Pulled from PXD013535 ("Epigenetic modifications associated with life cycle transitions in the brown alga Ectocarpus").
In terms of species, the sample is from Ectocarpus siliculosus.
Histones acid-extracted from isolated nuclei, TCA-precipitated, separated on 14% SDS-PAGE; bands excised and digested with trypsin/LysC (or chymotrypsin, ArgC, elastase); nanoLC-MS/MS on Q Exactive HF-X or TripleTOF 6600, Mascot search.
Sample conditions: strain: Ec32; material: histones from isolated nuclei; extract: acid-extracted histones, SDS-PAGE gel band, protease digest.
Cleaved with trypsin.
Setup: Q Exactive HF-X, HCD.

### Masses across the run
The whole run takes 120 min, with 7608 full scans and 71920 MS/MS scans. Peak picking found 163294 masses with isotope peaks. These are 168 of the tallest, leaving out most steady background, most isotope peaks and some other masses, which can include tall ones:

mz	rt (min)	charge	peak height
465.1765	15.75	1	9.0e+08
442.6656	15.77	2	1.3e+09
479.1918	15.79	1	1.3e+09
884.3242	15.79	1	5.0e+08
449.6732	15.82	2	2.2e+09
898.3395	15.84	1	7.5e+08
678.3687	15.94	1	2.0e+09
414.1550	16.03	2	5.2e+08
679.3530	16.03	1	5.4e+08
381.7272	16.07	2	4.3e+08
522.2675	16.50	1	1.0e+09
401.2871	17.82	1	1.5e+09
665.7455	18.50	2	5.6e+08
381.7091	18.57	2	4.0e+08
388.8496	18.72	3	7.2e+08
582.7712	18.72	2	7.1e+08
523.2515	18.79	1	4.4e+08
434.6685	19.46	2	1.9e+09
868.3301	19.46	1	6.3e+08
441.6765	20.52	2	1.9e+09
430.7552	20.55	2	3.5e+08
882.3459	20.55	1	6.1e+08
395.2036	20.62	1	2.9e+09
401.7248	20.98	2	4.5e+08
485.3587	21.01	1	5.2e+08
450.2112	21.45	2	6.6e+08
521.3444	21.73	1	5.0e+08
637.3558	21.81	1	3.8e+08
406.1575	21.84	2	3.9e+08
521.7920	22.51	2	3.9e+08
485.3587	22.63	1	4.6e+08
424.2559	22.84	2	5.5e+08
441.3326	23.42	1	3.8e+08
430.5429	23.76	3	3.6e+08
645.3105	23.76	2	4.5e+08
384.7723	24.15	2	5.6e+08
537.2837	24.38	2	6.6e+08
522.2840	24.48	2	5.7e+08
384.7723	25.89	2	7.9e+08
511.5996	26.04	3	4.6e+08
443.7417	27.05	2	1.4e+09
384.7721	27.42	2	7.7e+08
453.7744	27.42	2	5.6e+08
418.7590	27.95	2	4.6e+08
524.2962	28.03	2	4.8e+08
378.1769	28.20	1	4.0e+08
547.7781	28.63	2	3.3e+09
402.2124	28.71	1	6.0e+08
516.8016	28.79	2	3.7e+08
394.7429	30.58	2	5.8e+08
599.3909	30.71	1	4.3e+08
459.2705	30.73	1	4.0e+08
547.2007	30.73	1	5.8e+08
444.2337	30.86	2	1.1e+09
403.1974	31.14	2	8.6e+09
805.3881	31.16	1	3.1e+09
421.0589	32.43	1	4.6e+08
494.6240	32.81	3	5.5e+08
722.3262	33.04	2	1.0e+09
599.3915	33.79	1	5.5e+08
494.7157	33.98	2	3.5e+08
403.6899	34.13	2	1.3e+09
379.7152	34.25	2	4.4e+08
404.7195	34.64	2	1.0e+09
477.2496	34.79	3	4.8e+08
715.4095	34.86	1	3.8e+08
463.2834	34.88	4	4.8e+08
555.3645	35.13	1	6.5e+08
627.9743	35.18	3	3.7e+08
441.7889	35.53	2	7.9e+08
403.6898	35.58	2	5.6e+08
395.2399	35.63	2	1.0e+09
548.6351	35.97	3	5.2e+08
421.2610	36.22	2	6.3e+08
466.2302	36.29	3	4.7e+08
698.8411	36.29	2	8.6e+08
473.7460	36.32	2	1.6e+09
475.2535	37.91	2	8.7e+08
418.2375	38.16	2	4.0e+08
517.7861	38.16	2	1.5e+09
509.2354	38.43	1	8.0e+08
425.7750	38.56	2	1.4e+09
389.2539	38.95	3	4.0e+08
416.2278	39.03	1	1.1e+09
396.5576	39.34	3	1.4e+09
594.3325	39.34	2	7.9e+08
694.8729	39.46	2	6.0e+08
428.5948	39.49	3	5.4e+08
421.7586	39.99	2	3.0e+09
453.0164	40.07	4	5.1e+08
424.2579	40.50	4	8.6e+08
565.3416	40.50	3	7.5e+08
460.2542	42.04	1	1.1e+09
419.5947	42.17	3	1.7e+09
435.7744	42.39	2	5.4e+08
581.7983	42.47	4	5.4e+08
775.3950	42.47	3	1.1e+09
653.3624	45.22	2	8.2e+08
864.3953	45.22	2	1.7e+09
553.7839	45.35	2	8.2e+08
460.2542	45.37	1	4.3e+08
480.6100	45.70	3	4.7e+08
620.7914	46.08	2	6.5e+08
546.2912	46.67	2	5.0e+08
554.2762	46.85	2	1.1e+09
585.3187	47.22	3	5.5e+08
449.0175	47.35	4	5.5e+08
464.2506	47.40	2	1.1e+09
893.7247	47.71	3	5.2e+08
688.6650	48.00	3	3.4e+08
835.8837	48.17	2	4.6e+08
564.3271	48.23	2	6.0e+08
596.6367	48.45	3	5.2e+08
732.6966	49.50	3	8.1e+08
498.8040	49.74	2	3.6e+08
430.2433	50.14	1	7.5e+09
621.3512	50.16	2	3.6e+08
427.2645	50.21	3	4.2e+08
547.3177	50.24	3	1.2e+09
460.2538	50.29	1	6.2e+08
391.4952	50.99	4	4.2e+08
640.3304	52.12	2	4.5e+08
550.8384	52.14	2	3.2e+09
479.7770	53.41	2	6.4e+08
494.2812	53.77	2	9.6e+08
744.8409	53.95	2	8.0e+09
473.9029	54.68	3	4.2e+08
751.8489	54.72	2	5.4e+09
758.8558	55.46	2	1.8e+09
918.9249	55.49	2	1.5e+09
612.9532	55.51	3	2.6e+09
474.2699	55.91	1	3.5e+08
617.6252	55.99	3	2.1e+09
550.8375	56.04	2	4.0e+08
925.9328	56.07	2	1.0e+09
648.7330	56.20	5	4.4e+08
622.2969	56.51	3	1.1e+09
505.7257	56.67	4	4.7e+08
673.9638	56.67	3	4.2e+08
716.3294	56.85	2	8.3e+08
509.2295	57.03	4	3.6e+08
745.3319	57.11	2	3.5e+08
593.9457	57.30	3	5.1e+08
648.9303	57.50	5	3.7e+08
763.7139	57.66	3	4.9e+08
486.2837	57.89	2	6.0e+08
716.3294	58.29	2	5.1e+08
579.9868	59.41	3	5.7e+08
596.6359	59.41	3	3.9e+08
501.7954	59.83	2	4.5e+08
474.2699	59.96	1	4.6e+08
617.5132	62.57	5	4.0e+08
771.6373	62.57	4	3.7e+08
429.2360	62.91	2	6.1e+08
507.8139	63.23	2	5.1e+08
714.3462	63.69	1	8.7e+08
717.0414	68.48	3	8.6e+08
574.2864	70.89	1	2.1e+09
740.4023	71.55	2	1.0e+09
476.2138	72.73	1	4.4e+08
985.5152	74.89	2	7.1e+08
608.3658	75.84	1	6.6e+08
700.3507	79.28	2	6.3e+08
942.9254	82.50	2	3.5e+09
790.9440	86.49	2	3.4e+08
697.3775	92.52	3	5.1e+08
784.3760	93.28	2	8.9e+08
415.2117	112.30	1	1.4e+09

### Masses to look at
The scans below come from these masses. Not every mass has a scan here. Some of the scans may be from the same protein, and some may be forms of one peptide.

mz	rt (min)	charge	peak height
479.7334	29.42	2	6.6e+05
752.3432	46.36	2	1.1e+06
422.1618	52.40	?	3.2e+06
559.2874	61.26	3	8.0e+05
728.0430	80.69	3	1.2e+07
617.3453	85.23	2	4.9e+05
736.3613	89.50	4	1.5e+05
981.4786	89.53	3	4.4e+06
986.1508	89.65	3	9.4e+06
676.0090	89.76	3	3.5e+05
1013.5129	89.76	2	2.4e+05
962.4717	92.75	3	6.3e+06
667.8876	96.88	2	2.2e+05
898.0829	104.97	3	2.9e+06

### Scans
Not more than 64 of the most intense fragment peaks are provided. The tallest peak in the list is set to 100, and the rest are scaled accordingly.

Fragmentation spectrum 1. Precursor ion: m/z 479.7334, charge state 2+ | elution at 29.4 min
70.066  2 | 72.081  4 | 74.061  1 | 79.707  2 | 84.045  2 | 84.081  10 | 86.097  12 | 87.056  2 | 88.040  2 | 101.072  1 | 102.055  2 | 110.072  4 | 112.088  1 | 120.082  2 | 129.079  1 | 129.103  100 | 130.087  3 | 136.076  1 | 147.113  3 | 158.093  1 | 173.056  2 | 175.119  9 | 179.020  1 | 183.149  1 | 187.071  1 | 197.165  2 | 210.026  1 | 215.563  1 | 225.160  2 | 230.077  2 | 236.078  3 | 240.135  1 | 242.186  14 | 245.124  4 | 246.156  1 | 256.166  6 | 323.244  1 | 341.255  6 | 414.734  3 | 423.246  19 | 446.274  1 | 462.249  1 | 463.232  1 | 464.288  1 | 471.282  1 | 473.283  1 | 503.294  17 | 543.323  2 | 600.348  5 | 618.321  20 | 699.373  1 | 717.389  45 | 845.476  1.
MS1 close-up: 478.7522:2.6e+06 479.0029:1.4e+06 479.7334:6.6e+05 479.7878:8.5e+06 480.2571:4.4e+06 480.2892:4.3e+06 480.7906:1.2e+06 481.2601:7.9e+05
Labelled peaks:
y1: 175.119
y2: 246.156
y4: 446.274
y5: 543.323
y6: 600.348
b2: 173.056
b3: 230.077
y1-NH3: 158.093
a1: 88.040
P immonium: 70.066
E-H2O immonium: 84.045
L/I immonium: 86.097
E immonium: 102.055
R-NH3 immonium: 112.088
Putative peptide: DGGEGPSLAR, probability 0.90

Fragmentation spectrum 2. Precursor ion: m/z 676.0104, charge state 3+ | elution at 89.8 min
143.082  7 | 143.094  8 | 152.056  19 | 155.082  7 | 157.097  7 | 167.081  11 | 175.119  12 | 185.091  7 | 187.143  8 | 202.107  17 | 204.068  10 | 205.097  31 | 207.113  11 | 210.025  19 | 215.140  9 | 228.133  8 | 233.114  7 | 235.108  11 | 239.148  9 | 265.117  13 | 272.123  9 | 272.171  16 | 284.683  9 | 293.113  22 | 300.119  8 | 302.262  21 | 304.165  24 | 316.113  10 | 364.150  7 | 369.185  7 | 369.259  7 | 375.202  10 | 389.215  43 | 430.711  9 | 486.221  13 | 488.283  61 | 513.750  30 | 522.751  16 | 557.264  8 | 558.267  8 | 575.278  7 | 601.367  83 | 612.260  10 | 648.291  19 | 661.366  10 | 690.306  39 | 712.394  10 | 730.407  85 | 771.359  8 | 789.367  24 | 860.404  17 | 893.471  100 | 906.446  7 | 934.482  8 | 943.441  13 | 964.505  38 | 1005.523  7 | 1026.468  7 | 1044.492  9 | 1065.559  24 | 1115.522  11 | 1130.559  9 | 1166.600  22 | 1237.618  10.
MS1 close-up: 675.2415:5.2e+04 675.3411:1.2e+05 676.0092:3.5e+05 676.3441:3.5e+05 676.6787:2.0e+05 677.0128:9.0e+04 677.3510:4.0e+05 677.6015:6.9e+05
Labelled peaks:
y2: 233.114
y3: 389.215
y4: 488.283
y5: 601.367
y6: 730.407
y7: 893.471
y8: 964.505
y9: 1065.559
y10: 1166.600
y11: 1237.618
b2: 205.097
b3: 304.165
b4: 375.202
b6: 575.278
b7: 690.306
b8: 789.367
b9: 860.404
y6-H2O: 712.394
b6-H2O: 557.264
b8-H2O: 771.359
b10-H2O: 943.441
b11-H2O: 1044.492
b12-H2O: 1115.522
AA internal: 143.082
GV internal: 157.097
AY-CO internal: 207.113
GVA internal: 228.133
AY internal: 235.108
YE-CO internal: 265.117
AAE internal: 272.123
YE internal: 293.113
AED internal: 316.113
AYE internal: 364.150
IVR internal: 369.259
Putative peptide: FGVAAEDVATTAYEIVRVD, probability 0.99

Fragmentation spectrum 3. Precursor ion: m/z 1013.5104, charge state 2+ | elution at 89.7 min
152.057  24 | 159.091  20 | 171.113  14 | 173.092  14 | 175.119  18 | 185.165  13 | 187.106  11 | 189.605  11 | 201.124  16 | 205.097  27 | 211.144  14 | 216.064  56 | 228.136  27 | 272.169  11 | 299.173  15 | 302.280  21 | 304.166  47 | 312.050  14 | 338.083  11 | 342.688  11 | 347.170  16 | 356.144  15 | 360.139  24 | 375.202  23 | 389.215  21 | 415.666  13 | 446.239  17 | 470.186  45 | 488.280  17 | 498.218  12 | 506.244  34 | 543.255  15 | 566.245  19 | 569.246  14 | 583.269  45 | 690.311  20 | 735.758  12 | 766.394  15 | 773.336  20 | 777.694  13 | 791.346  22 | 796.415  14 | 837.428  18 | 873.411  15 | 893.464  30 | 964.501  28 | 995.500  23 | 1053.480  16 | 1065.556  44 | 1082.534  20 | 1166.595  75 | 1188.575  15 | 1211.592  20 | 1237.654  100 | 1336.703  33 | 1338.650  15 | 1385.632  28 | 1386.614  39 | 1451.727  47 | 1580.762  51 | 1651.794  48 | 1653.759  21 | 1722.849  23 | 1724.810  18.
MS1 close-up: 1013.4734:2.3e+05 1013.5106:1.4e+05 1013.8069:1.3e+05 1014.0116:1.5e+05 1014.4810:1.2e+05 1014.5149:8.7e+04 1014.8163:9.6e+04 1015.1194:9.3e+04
Same neutral mass as scan 2, at another charge and at about the same time. Recurring here: that scan's b4, b7, y3, y4, y7, y8, y9 and y10.
Labelled peaks:
y3: 389.215
y4: 488.280
y7: 893.464
y8: 964.501
y9: 1065.556
y10: 1166.595
y11: 1237.654
y12: 1336.703
y13: 1451.727
y14: 1580.762
y15: 1651.794
y16: 1722.849
b2: 205.097
b3: 304.166
b4: 375.202
b5: 446.239
b7: 690.311
VA internal: 171.113
AT internal: 173.092
GVA internal: 228.136
GVAA internal: 299.173
Putative peptide: FGVAAEDVATTAYEIVRVD, probability 0.99

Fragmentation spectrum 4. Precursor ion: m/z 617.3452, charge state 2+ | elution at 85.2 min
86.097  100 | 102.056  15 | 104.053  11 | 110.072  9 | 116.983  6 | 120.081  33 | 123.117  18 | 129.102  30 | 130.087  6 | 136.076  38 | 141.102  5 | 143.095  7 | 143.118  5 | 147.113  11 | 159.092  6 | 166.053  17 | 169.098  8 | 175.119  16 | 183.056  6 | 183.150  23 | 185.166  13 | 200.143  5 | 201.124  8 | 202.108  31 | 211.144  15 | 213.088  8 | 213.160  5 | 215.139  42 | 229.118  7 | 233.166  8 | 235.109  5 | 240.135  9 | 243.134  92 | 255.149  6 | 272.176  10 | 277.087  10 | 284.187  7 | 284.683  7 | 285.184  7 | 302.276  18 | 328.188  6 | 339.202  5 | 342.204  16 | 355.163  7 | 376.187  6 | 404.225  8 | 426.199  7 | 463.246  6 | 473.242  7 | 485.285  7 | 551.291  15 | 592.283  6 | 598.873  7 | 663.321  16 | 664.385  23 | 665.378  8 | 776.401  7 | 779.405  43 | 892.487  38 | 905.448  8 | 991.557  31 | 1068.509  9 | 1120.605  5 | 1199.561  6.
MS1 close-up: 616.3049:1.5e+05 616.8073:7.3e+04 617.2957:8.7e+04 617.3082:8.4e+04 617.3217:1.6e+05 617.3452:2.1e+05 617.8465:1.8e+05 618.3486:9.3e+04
Labelled peaks:
y1: 175.119
y3: 404.225
y4: 551.291
y5: 664.385
y6: 779.405
y7: 892.487
y8: 991.557
y9: 1120.605
b2: 243.134
b3: 342.204
a2: 215.139
VL-CO internal: 185.166
EV-CO internal: 201.124
VL internal: 213.160
EV internal: 229.118
VLD internal: 328.188
DLF internal: 376.187
L/I immonium: 86.097
E immonium: 102.056
F immonium: 120.081
Putative peptide: LEVLDLFTQR, probability 0.99

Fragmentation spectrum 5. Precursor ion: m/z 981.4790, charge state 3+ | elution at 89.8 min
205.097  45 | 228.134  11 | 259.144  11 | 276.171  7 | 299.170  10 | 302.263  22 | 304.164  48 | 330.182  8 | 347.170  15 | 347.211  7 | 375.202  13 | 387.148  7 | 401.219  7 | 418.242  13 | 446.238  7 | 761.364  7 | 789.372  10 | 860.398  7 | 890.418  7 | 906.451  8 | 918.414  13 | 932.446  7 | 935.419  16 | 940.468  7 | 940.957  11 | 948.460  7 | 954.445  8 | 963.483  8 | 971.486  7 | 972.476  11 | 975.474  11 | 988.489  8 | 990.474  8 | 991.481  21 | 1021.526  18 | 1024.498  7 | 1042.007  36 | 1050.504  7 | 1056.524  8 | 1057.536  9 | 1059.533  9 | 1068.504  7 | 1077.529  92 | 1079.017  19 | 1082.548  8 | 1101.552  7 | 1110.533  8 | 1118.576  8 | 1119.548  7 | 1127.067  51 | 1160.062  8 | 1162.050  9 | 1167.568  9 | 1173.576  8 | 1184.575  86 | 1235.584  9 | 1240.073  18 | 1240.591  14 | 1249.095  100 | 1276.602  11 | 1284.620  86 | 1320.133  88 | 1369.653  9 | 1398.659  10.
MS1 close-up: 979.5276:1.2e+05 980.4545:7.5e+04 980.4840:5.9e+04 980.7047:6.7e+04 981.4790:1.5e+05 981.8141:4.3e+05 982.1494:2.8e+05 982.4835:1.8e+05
Relative to scan 2, the neutral mass is about 916.41 Da heavier. The peaks in common include that scan's b2, b3, b4, b8 and b9.
Labelled peaks:
y8: 935.419
y16^2: 940.957
y17^2: 991.481
y18^2: 1042.007
y19^2: 1077.529
y20^2: 1127.067
y21^2: 1184.575
y22^2: 1249.095
y23^2: 1284.620
y24^2: 1320.133
y25^2: 1369.653
b2: 205.097
b3: 304.164
b4: 375.202
b5: 446.238
b8: 789.372
b9: 860.398
b20^2: 1082.548
b24^2: 1276.602
y16-NH3^2: 932.446
y19-H2O^2: 1068.504
y22-H2O^2: 1240.073
y22-NH3^2: 1240.591
a3: 276.171
a5: 418.242
prec-H2O^3: 975.474
GVA internal: 228.134
GVAA internal: 299.170
AAED internal: 387.148
Putative peptide: FGVAAEDVATTAYEIVRVDRDSGELVC(+57.02), probability 0.99

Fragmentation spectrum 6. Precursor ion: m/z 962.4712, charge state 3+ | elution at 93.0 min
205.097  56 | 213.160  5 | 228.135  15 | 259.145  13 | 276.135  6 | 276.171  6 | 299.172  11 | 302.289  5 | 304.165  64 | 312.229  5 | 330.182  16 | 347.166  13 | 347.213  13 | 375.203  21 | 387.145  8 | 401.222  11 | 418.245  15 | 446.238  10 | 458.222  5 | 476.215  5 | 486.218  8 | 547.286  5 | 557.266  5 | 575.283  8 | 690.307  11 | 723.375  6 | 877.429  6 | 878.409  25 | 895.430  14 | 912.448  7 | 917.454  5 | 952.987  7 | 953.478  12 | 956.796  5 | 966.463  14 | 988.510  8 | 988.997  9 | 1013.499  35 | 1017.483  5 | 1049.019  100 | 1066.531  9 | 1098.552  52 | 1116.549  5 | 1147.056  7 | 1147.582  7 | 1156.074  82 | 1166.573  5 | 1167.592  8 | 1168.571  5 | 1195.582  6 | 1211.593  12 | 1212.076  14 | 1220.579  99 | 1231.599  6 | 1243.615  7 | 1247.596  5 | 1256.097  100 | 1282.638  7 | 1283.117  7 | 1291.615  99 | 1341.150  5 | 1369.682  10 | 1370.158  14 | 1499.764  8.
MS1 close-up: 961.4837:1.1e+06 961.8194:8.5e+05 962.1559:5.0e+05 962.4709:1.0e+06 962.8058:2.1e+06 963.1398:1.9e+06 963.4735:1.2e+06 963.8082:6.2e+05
Compared with scan 5, this peptide measures about 57.02 Da lighter. The peaks in common include that scan's b2, b3, b4 and b5. Moved by the same mass, divided by the ion's charge: that scan's y8 to 878.409, y16^2 to 912.448, y18^2 to 1013.499, y19^2 to 1049.019, y20^2 to 1098.552.
Labelled peaks:
y8: 878.409
y16^2: 912.448
y18^2: 1013.499
y19^2: 1049.019
y20^2: 1098.552
y21^2: 1156.074
y22^2: 1220.579
y23^2: 1256.097
y24^2: 1291.615
y25^2: 1341.150
y26^2: 1369.682
b2: 205.097
b3: 304.165
b4: 375.203
b5: 446.238
b6: 575.283
b7: 690.307
b23^2: 1212.076
y21-H2O^2: 1147.056
y22-H2O^2: 1211.593
y23-NH3^2: 1247.596
y24-H2O^2: 1282.638
y24-NH3^2: 1283.117
b6-H2O: 557.266
a3: 276.171
a5: 418.245
a6: 547.286
prec-NH3^3: 956.796
IV internal: 213.160
GVA internal: 228.135
GVAA internal: 299.172
Putative peptide: FGVAAEDVATTAYEIVRVDRDSGELVC, probability 0.90

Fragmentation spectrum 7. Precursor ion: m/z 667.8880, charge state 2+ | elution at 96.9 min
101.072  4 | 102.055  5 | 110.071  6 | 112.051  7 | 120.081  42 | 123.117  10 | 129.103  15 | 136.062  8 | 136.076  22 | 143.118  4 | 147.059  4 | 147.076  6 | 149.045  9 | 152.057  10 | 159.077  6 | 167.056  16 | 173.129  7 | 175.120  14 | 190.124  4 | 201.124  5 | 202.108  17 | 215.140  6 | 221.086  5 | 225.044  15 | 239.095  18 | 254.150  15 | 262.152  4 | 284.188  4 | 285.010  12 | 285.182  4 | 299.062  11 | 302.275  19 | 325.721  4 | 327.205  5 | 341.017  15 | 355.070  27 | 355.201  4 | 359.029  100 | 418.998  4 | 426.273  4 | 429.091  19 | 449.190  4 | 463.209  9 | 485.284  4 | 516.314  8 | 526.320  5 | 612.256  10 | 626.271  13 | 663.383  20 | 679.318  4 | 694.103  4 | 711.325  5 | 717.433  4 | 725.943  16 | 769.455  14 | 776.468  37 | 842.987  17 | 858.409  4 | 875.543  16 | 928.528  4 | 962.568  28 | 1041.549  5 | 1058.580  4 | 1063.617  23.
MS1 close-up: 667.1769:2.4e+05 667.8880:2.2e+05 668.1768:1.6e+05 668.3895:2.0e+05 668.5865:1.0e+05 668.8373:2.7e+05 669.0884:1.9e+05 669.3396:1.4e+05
Labelled peaks:
y1: 175.120
y4: 516.314
y5: 663.383
y6: 776.468
y7: 875.543
y8: 962.568
y9: 1063.617
b2: 159.077
b3-H2O: 254.150
b4-H2O: 355.201
E immonium: 102.055
F immonium: 120.081
Putative peptide: ASLTSVLFELVR, probability 0.99

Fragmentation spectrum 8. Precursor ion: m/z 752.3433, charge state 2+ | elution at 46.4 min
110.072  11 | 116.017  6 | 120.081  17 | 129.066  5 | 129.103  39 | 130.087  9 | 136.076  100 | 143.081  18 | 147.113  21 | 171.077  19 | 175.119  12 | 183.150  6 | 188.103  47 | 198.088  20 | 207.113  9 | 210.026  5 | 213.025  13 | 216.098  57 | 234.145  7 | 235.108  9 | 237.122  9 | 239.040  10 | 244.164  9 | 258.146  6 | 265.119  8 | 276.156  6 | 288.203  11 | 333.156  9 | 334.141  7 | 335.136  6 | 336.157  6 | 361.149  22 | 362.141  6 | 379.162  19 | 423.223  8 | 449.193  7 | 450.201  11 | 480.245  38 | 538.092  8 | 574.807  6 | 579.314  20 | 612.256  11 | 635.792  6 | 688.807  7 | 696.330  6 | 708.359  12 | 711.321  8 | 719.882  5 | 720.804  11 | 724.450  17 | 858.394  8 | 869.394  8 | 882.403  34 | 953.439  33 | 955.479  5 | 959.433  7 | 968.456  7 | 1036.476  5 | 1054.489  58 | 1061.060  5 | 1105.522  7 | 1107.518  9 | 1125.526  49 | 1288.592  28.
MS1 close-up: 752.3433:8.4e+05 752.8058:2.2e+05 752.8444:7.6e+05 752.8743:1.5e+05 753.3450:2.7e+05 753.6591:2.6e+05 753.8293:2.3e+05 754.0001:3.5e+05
Labelled peaks: nothing assigned
Putative peptide: no peptide assigned

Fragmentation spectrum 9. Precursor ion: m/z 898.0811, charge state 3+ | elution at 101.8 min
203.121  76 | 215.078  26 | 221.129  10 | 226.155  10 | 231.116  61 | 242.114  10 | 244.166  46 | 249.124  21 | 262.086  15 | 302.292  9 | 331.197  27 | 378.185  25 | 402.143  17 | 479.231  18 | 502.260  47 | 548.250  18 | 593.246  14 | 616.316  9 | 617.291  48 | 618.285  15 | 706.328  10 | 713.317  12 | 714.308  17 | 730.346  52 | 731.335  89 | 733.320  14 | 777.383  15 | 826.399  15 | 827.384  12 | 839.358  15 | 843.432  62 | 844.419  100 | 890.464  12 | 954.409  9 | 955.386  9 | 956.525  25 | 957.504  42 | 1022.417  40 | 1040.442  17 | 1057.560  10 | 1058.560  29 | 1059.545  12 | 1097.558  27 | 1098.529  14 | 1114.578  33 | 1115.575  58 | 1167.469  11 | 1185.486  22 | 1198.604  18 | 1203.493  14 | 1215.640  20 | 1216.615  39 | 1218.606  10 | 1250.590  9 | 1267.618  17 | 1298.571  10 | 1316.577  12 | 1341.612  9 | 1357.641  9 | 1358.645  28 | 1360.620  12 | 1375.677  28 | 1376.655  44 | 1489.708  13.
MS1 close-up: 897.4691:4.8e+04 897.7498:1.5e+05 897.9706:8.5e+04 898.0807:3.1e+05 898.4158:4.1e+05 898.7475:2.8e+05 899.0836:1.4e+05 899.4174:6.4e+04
Labelled peaks: nothing assigned
Putative peptide: unknown

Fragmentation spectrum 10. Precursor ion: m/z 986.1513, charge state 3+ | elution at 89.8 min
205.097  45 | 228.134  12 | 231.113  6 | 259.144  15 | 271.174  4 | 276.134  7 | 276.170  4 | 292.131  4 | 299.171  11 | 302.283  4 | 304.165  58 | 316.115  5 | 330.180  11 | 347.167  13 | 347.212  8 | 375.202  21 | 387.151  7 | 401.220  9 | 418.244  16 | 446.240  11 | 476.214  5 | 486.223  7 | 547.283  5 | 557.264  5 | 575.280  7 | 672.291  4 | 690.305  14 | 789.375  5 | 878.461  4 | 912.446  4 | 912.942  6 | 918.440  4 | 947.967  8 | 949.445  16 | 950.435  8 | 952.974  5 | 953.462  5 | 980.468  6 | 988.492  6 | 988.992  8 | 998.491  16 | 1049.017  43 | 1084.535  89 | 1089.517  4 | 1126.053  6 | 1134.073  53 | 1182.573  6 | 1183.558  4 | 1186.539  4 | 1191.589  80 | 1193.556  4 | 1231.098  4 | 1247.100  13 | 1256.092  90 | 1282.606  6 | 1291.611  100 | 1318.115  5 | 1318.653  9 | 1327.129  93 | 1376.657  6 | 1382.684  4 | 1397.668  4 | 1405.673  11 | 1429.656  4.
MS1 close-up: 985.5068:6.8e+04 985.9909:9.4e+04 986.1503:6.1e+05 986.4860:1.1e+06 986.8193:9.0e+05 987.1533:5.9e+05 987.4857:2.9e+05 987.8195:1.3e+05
Relative to scan 5, this peptide measures about 14.02 Da heavier. Shared peaks include scan 5's b2, b3, b4, b5 and b8. Moved by the same mass, divided by the ion's charge: that scan's y8 to 949.445, y16^2 to 947.967, y17^2 to 998.491, y18^2 to 1049.017, y19^2 to 1084.535.
Labelled peaks:
y8: 949.445
y15^2: 912.446
y16^2: 947.967
y17^2: 998.491
y18^2: 1049.017
y19^2: 1084.535
y20^2: 1134.073
y21^2: 1191.589
y22^2: 1256.092
y23^2: 1291.611
y24^2: 1327.129
y25^2: 1376.657
b2: 205.097
b3: 304.165
b4: 375.202
b5: 446.240
b6: 575.280
b7: 690.305
b8: 789.375
y21-H2O^2: 1182.573
y22-H2O^2: 1247.100
y23-H2O^2: 1282.606
y24-H2O^2: 1318.115
y24-NH3^2: 1318.653
b6-H2O: 557.264
b7-H2O: 672.291
a3: 276.170
a5: 418.244
a6: 547.283
prec-NH3^3: 980.468
GVA internal: 228.134
GVAA internal: 299.171
AED internal: 316.115
AAED internal: 387.151
y15^2 iso1: 912.942
Putative peptide: FGVAAEDVATTAYEIVRVDR(+14.02)DSGELVC(+57.02), probability 0.85

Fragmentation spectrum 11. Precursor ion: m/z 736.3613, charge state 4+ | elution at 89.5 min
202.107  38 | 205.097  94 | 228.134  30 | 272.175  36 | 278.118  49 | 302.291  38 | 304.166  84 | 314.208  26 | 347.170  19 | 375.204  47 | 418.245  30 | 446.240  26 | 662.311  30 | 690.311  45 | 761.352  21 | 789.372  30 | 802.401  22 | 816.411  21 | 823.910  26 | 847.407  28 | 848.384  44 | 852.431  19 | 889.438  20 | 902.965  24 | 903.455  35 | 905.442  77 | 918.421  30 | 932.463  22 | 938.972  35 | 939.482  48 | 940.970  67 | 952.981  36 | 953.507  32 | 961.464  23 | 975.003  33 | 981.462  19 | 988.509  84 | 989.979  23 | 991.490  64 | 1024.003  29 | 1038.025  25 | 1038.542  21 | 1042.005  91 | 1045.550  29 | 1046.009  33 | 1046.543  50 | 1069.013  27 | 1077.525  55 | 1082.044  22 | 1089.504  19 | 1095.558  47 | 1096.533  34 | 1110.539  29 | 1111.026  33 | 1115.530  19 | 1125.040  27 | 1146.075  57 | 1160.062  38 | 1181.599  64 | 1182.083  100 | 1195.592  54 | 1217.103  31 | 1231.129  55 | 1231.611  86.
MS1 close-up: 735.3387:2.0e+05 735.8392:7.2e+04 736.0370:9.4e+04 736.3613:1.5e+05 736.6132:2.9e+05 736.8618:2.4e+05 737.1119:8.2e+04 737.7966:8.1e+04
Same neutral mass as scan 5, in a different charge state and at about the same time. The peaks in common include that scan's b3, b4, b5, b8, y16^2, y17^2, y18^2 and y19^2.
Labelled peaks:
y2: 278.118
y14^2: 823.910
y15^2: 905.442
y16^2: 940.970
y17^2: 991.490
y18^2: 1042.005
y19^2: 1077.525
y26^3: 932.463
b2: 205.097
b3: 304.166
b4: 375.204
b5: 446.240
b7: 690.311
b8: 789.372
b10: 961.464
y19-NH3^2: 1069.013
b12-H2O: 1115.530
a5: 418.245
a7: 662.311
GVA internal: 228.134
Putative peptide: FGVAAEDVATTAYEIVRVDRDSGELVC(+57.02), probability 0.99

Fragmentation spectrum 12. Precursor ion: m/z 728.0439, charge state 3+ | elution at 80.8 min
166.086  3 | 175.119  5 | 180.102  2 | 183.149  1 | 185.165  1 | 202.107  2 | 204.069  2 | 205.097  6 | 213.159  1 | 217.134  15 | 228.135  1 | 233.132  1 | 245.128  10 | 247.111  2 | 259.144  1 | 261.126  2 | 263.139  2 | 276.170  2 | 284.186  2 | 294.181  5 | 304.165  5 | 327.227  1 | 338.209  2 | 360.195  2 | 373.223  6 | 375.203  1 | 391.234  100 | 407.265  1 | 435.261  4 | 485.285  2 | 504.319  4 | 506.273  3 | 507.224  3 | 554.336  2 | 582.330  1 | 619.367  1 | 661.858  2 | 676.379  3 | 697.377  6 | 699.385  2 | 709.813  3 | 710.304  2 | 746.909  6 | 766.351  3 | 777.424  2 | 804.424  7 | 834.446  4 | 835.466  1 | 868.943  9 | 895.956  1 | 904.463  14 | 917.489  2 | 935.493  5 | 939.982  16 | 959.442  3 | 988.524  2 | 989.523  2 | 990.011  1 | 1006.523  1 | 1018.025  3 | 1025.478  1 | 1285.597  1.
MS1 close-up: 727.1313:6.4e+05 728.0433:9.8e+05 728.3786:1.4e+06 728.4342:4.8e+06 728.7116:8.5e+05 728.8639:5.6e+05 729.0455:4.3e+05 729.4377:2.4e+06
Relative to scan 2, this peptide measures about 156.10 Da heavier. Shared peaks include scan 2's b2, b3 and b4.
Labelled peaks:
y1: 175.119
y11^2: 661.858
y12^2: 697.377
y13^2: 746.909
y14^2: 804.424
y15^2: 868.943
y16^2: 904.463
y17^2: 939.982
y18^2: 989.523
y19^2: 1018.025
b2: 205.097
b3: 304.165
b4: 375.203
y16-NH3^2: 895.956
a3: 276.170
GVA internal: 228.135
Putative peptide: FGVAAEDVATTAYEIVRVDR, probability 0.99

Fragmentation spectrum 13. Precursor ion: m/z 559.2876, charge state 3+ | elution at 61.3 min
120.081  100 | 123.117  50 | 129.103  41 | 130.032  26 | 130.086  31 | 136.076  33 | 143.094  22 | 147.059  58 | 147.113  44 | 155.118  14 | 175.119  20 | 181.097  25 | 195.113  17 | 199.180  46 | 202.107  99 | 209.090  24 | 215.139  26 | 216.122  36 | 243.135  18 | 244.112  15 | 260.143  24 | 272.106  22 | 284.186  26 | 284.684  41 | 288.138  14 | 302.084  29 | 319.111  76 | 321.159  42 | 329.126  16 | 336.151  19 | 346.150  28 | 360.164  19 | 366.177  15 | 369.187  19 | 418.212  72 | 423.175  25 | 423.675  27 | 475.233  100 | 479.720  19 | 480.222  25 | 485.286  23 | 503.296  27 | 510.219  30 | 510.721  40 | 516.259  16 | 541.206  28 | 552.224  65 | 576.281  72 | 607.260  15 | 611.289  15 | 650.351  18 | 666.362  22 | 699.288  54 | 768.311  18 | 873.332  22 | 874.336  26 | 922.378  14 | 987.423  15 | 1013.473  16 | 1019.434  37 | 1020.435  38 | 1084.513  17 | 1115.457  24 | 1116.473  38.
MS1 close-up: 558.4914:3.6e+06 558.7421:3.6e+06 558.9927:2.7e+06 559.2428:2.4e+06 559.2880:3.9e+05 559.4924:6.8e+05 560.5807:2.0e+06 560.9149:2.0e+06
Labelled peaks:
y1: 175.119
y4: 503.296
y5: 666.362
y8: 1013.473
y9: 1084.513
y10^2: 611.289
y4-H2O: 485.286
a2: 199.180
Y immonium: 136.076
Putative peptide: LILDHASEMYSQLR, probability 0.90

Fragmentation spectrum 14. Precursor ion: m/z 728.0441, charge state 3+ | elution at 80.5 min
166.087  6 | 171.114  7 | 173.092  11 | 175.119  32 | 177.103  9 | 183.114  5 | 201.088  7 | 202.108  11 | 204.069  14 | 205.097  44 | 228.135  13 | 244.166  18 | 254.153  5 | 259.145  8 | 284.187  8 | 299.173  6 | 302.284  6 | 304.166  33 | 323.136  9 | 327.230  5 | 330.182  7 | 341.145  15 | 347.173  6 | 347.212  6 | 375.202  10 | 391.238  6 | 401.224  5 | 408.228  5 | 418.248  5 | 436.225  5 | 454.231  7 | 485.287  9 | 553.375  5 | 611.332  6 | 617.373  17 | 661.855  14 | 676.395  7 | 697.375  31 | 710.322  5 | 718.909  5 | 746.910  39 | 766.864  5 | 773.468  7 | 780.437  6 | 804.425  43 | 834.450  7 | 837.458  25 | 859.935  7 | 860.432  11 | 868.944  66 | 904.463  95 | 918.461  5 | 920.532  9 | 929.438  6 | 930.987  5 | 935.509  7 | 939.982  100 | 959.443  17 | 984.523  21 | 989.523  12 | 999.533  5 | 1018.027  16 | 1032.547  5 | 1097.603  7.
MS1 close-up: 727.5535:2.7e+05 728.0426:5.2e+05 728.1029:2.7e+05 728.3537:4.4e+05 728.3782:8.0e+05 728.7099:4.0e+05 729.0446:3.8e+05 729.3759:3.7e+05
Same precursor as scan 12 and at about the same time. Recurring here: scan 12's y12^2, y13^2, y14^2, y15^2, y16^2, y17^2, y18^2 and y19^2.
Labelled peaks:
y1: 175.119
y10^2: 611.332
y11^2: 661.855
y12^2: 697.375
y13^2: 746.910
y14^2: 804.425
y15^2: 868.944
y16^2: 904.463
y17^2: 939.982
y18^2: 989.523
y19^2: 1018.027
b2: 205.097
b3: 304.166
b4: 375.202
y8-NH3: 1032.547
y15-H2O^2: 859.935
y15-NH3^2: 860.432
a2: 177.103
VA internal: 171.114
AT internal: 173.092
AE internal: 201.088
GVA internal: 228.135
GVAA internal: 299.173
Putative peptide: FGVAAEDVATTAYEIVRVDR, probability 0.99

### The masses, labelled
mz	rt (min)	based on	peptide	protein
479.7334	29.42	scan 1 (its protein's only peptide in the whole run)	DGGEGPSLAR	HAL (rests on one peptide)
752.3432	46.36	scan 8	unassigned	-
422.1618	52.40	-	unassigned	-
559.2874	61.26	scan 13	LILDHASEMYSQLR	Uncharacterized protein (D8LD44)
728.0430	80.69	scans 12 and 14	FGVAAEDVATTAYEIVRVDR	Superoxide dismutase (D8LPY1)
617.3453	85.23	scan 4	LEVLDLFTQR	Chorein N-terminal domain-containing protein (D8LPW3)
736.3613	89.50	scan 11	FGVAAEDVATTAYEIVRVDRDSGELVC(+57.02)	Superoxide dismutase (D8LPY1)
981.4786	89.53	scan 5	FGVAAEDVATTAYEIVRVDRDSGELVC(+57.02)	Superoxide dismutase (D8LPY1)
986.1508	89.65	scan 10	FGVAAEDVATTAYEIVRVDR(+14.02)DSGELVC(+57.02)	Superoxide dismutase (D8LPY1)
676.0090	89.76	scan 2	FGVAAEDVATTAYEIVRVD	Superoxide dismutase (D8LPY1)
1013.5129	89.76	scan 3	FGVAAEDVATTAYEIVRVD	Superoxide dismutase (D8LPY1)
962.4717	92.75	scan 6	FGVAAEDVATTAYEIVRVDRDSGELVC	Superoxide dismutase (D8LPY1)
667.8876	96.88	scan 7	ASLTSVLFELVR	Chorein N-terminal domain-containing protein (D8LPW3)
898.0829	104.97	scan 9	unassigned	-

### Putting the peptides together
- Scans 2, 3, 5, 6, 10, 11, 12 and 14: 3 peptides of Superoxide dismutase (Esi_0056_0049, D8LPY1). These scans cover residues 287-313 of its 313 residues.
- Scans 4 and 7: 2 peptides of Chorein N-terminal domain-containing protein (Esi_0056_0009, D8LPW3). These scans cover residues 524-533 and 1049-1060 of its 3764 residues.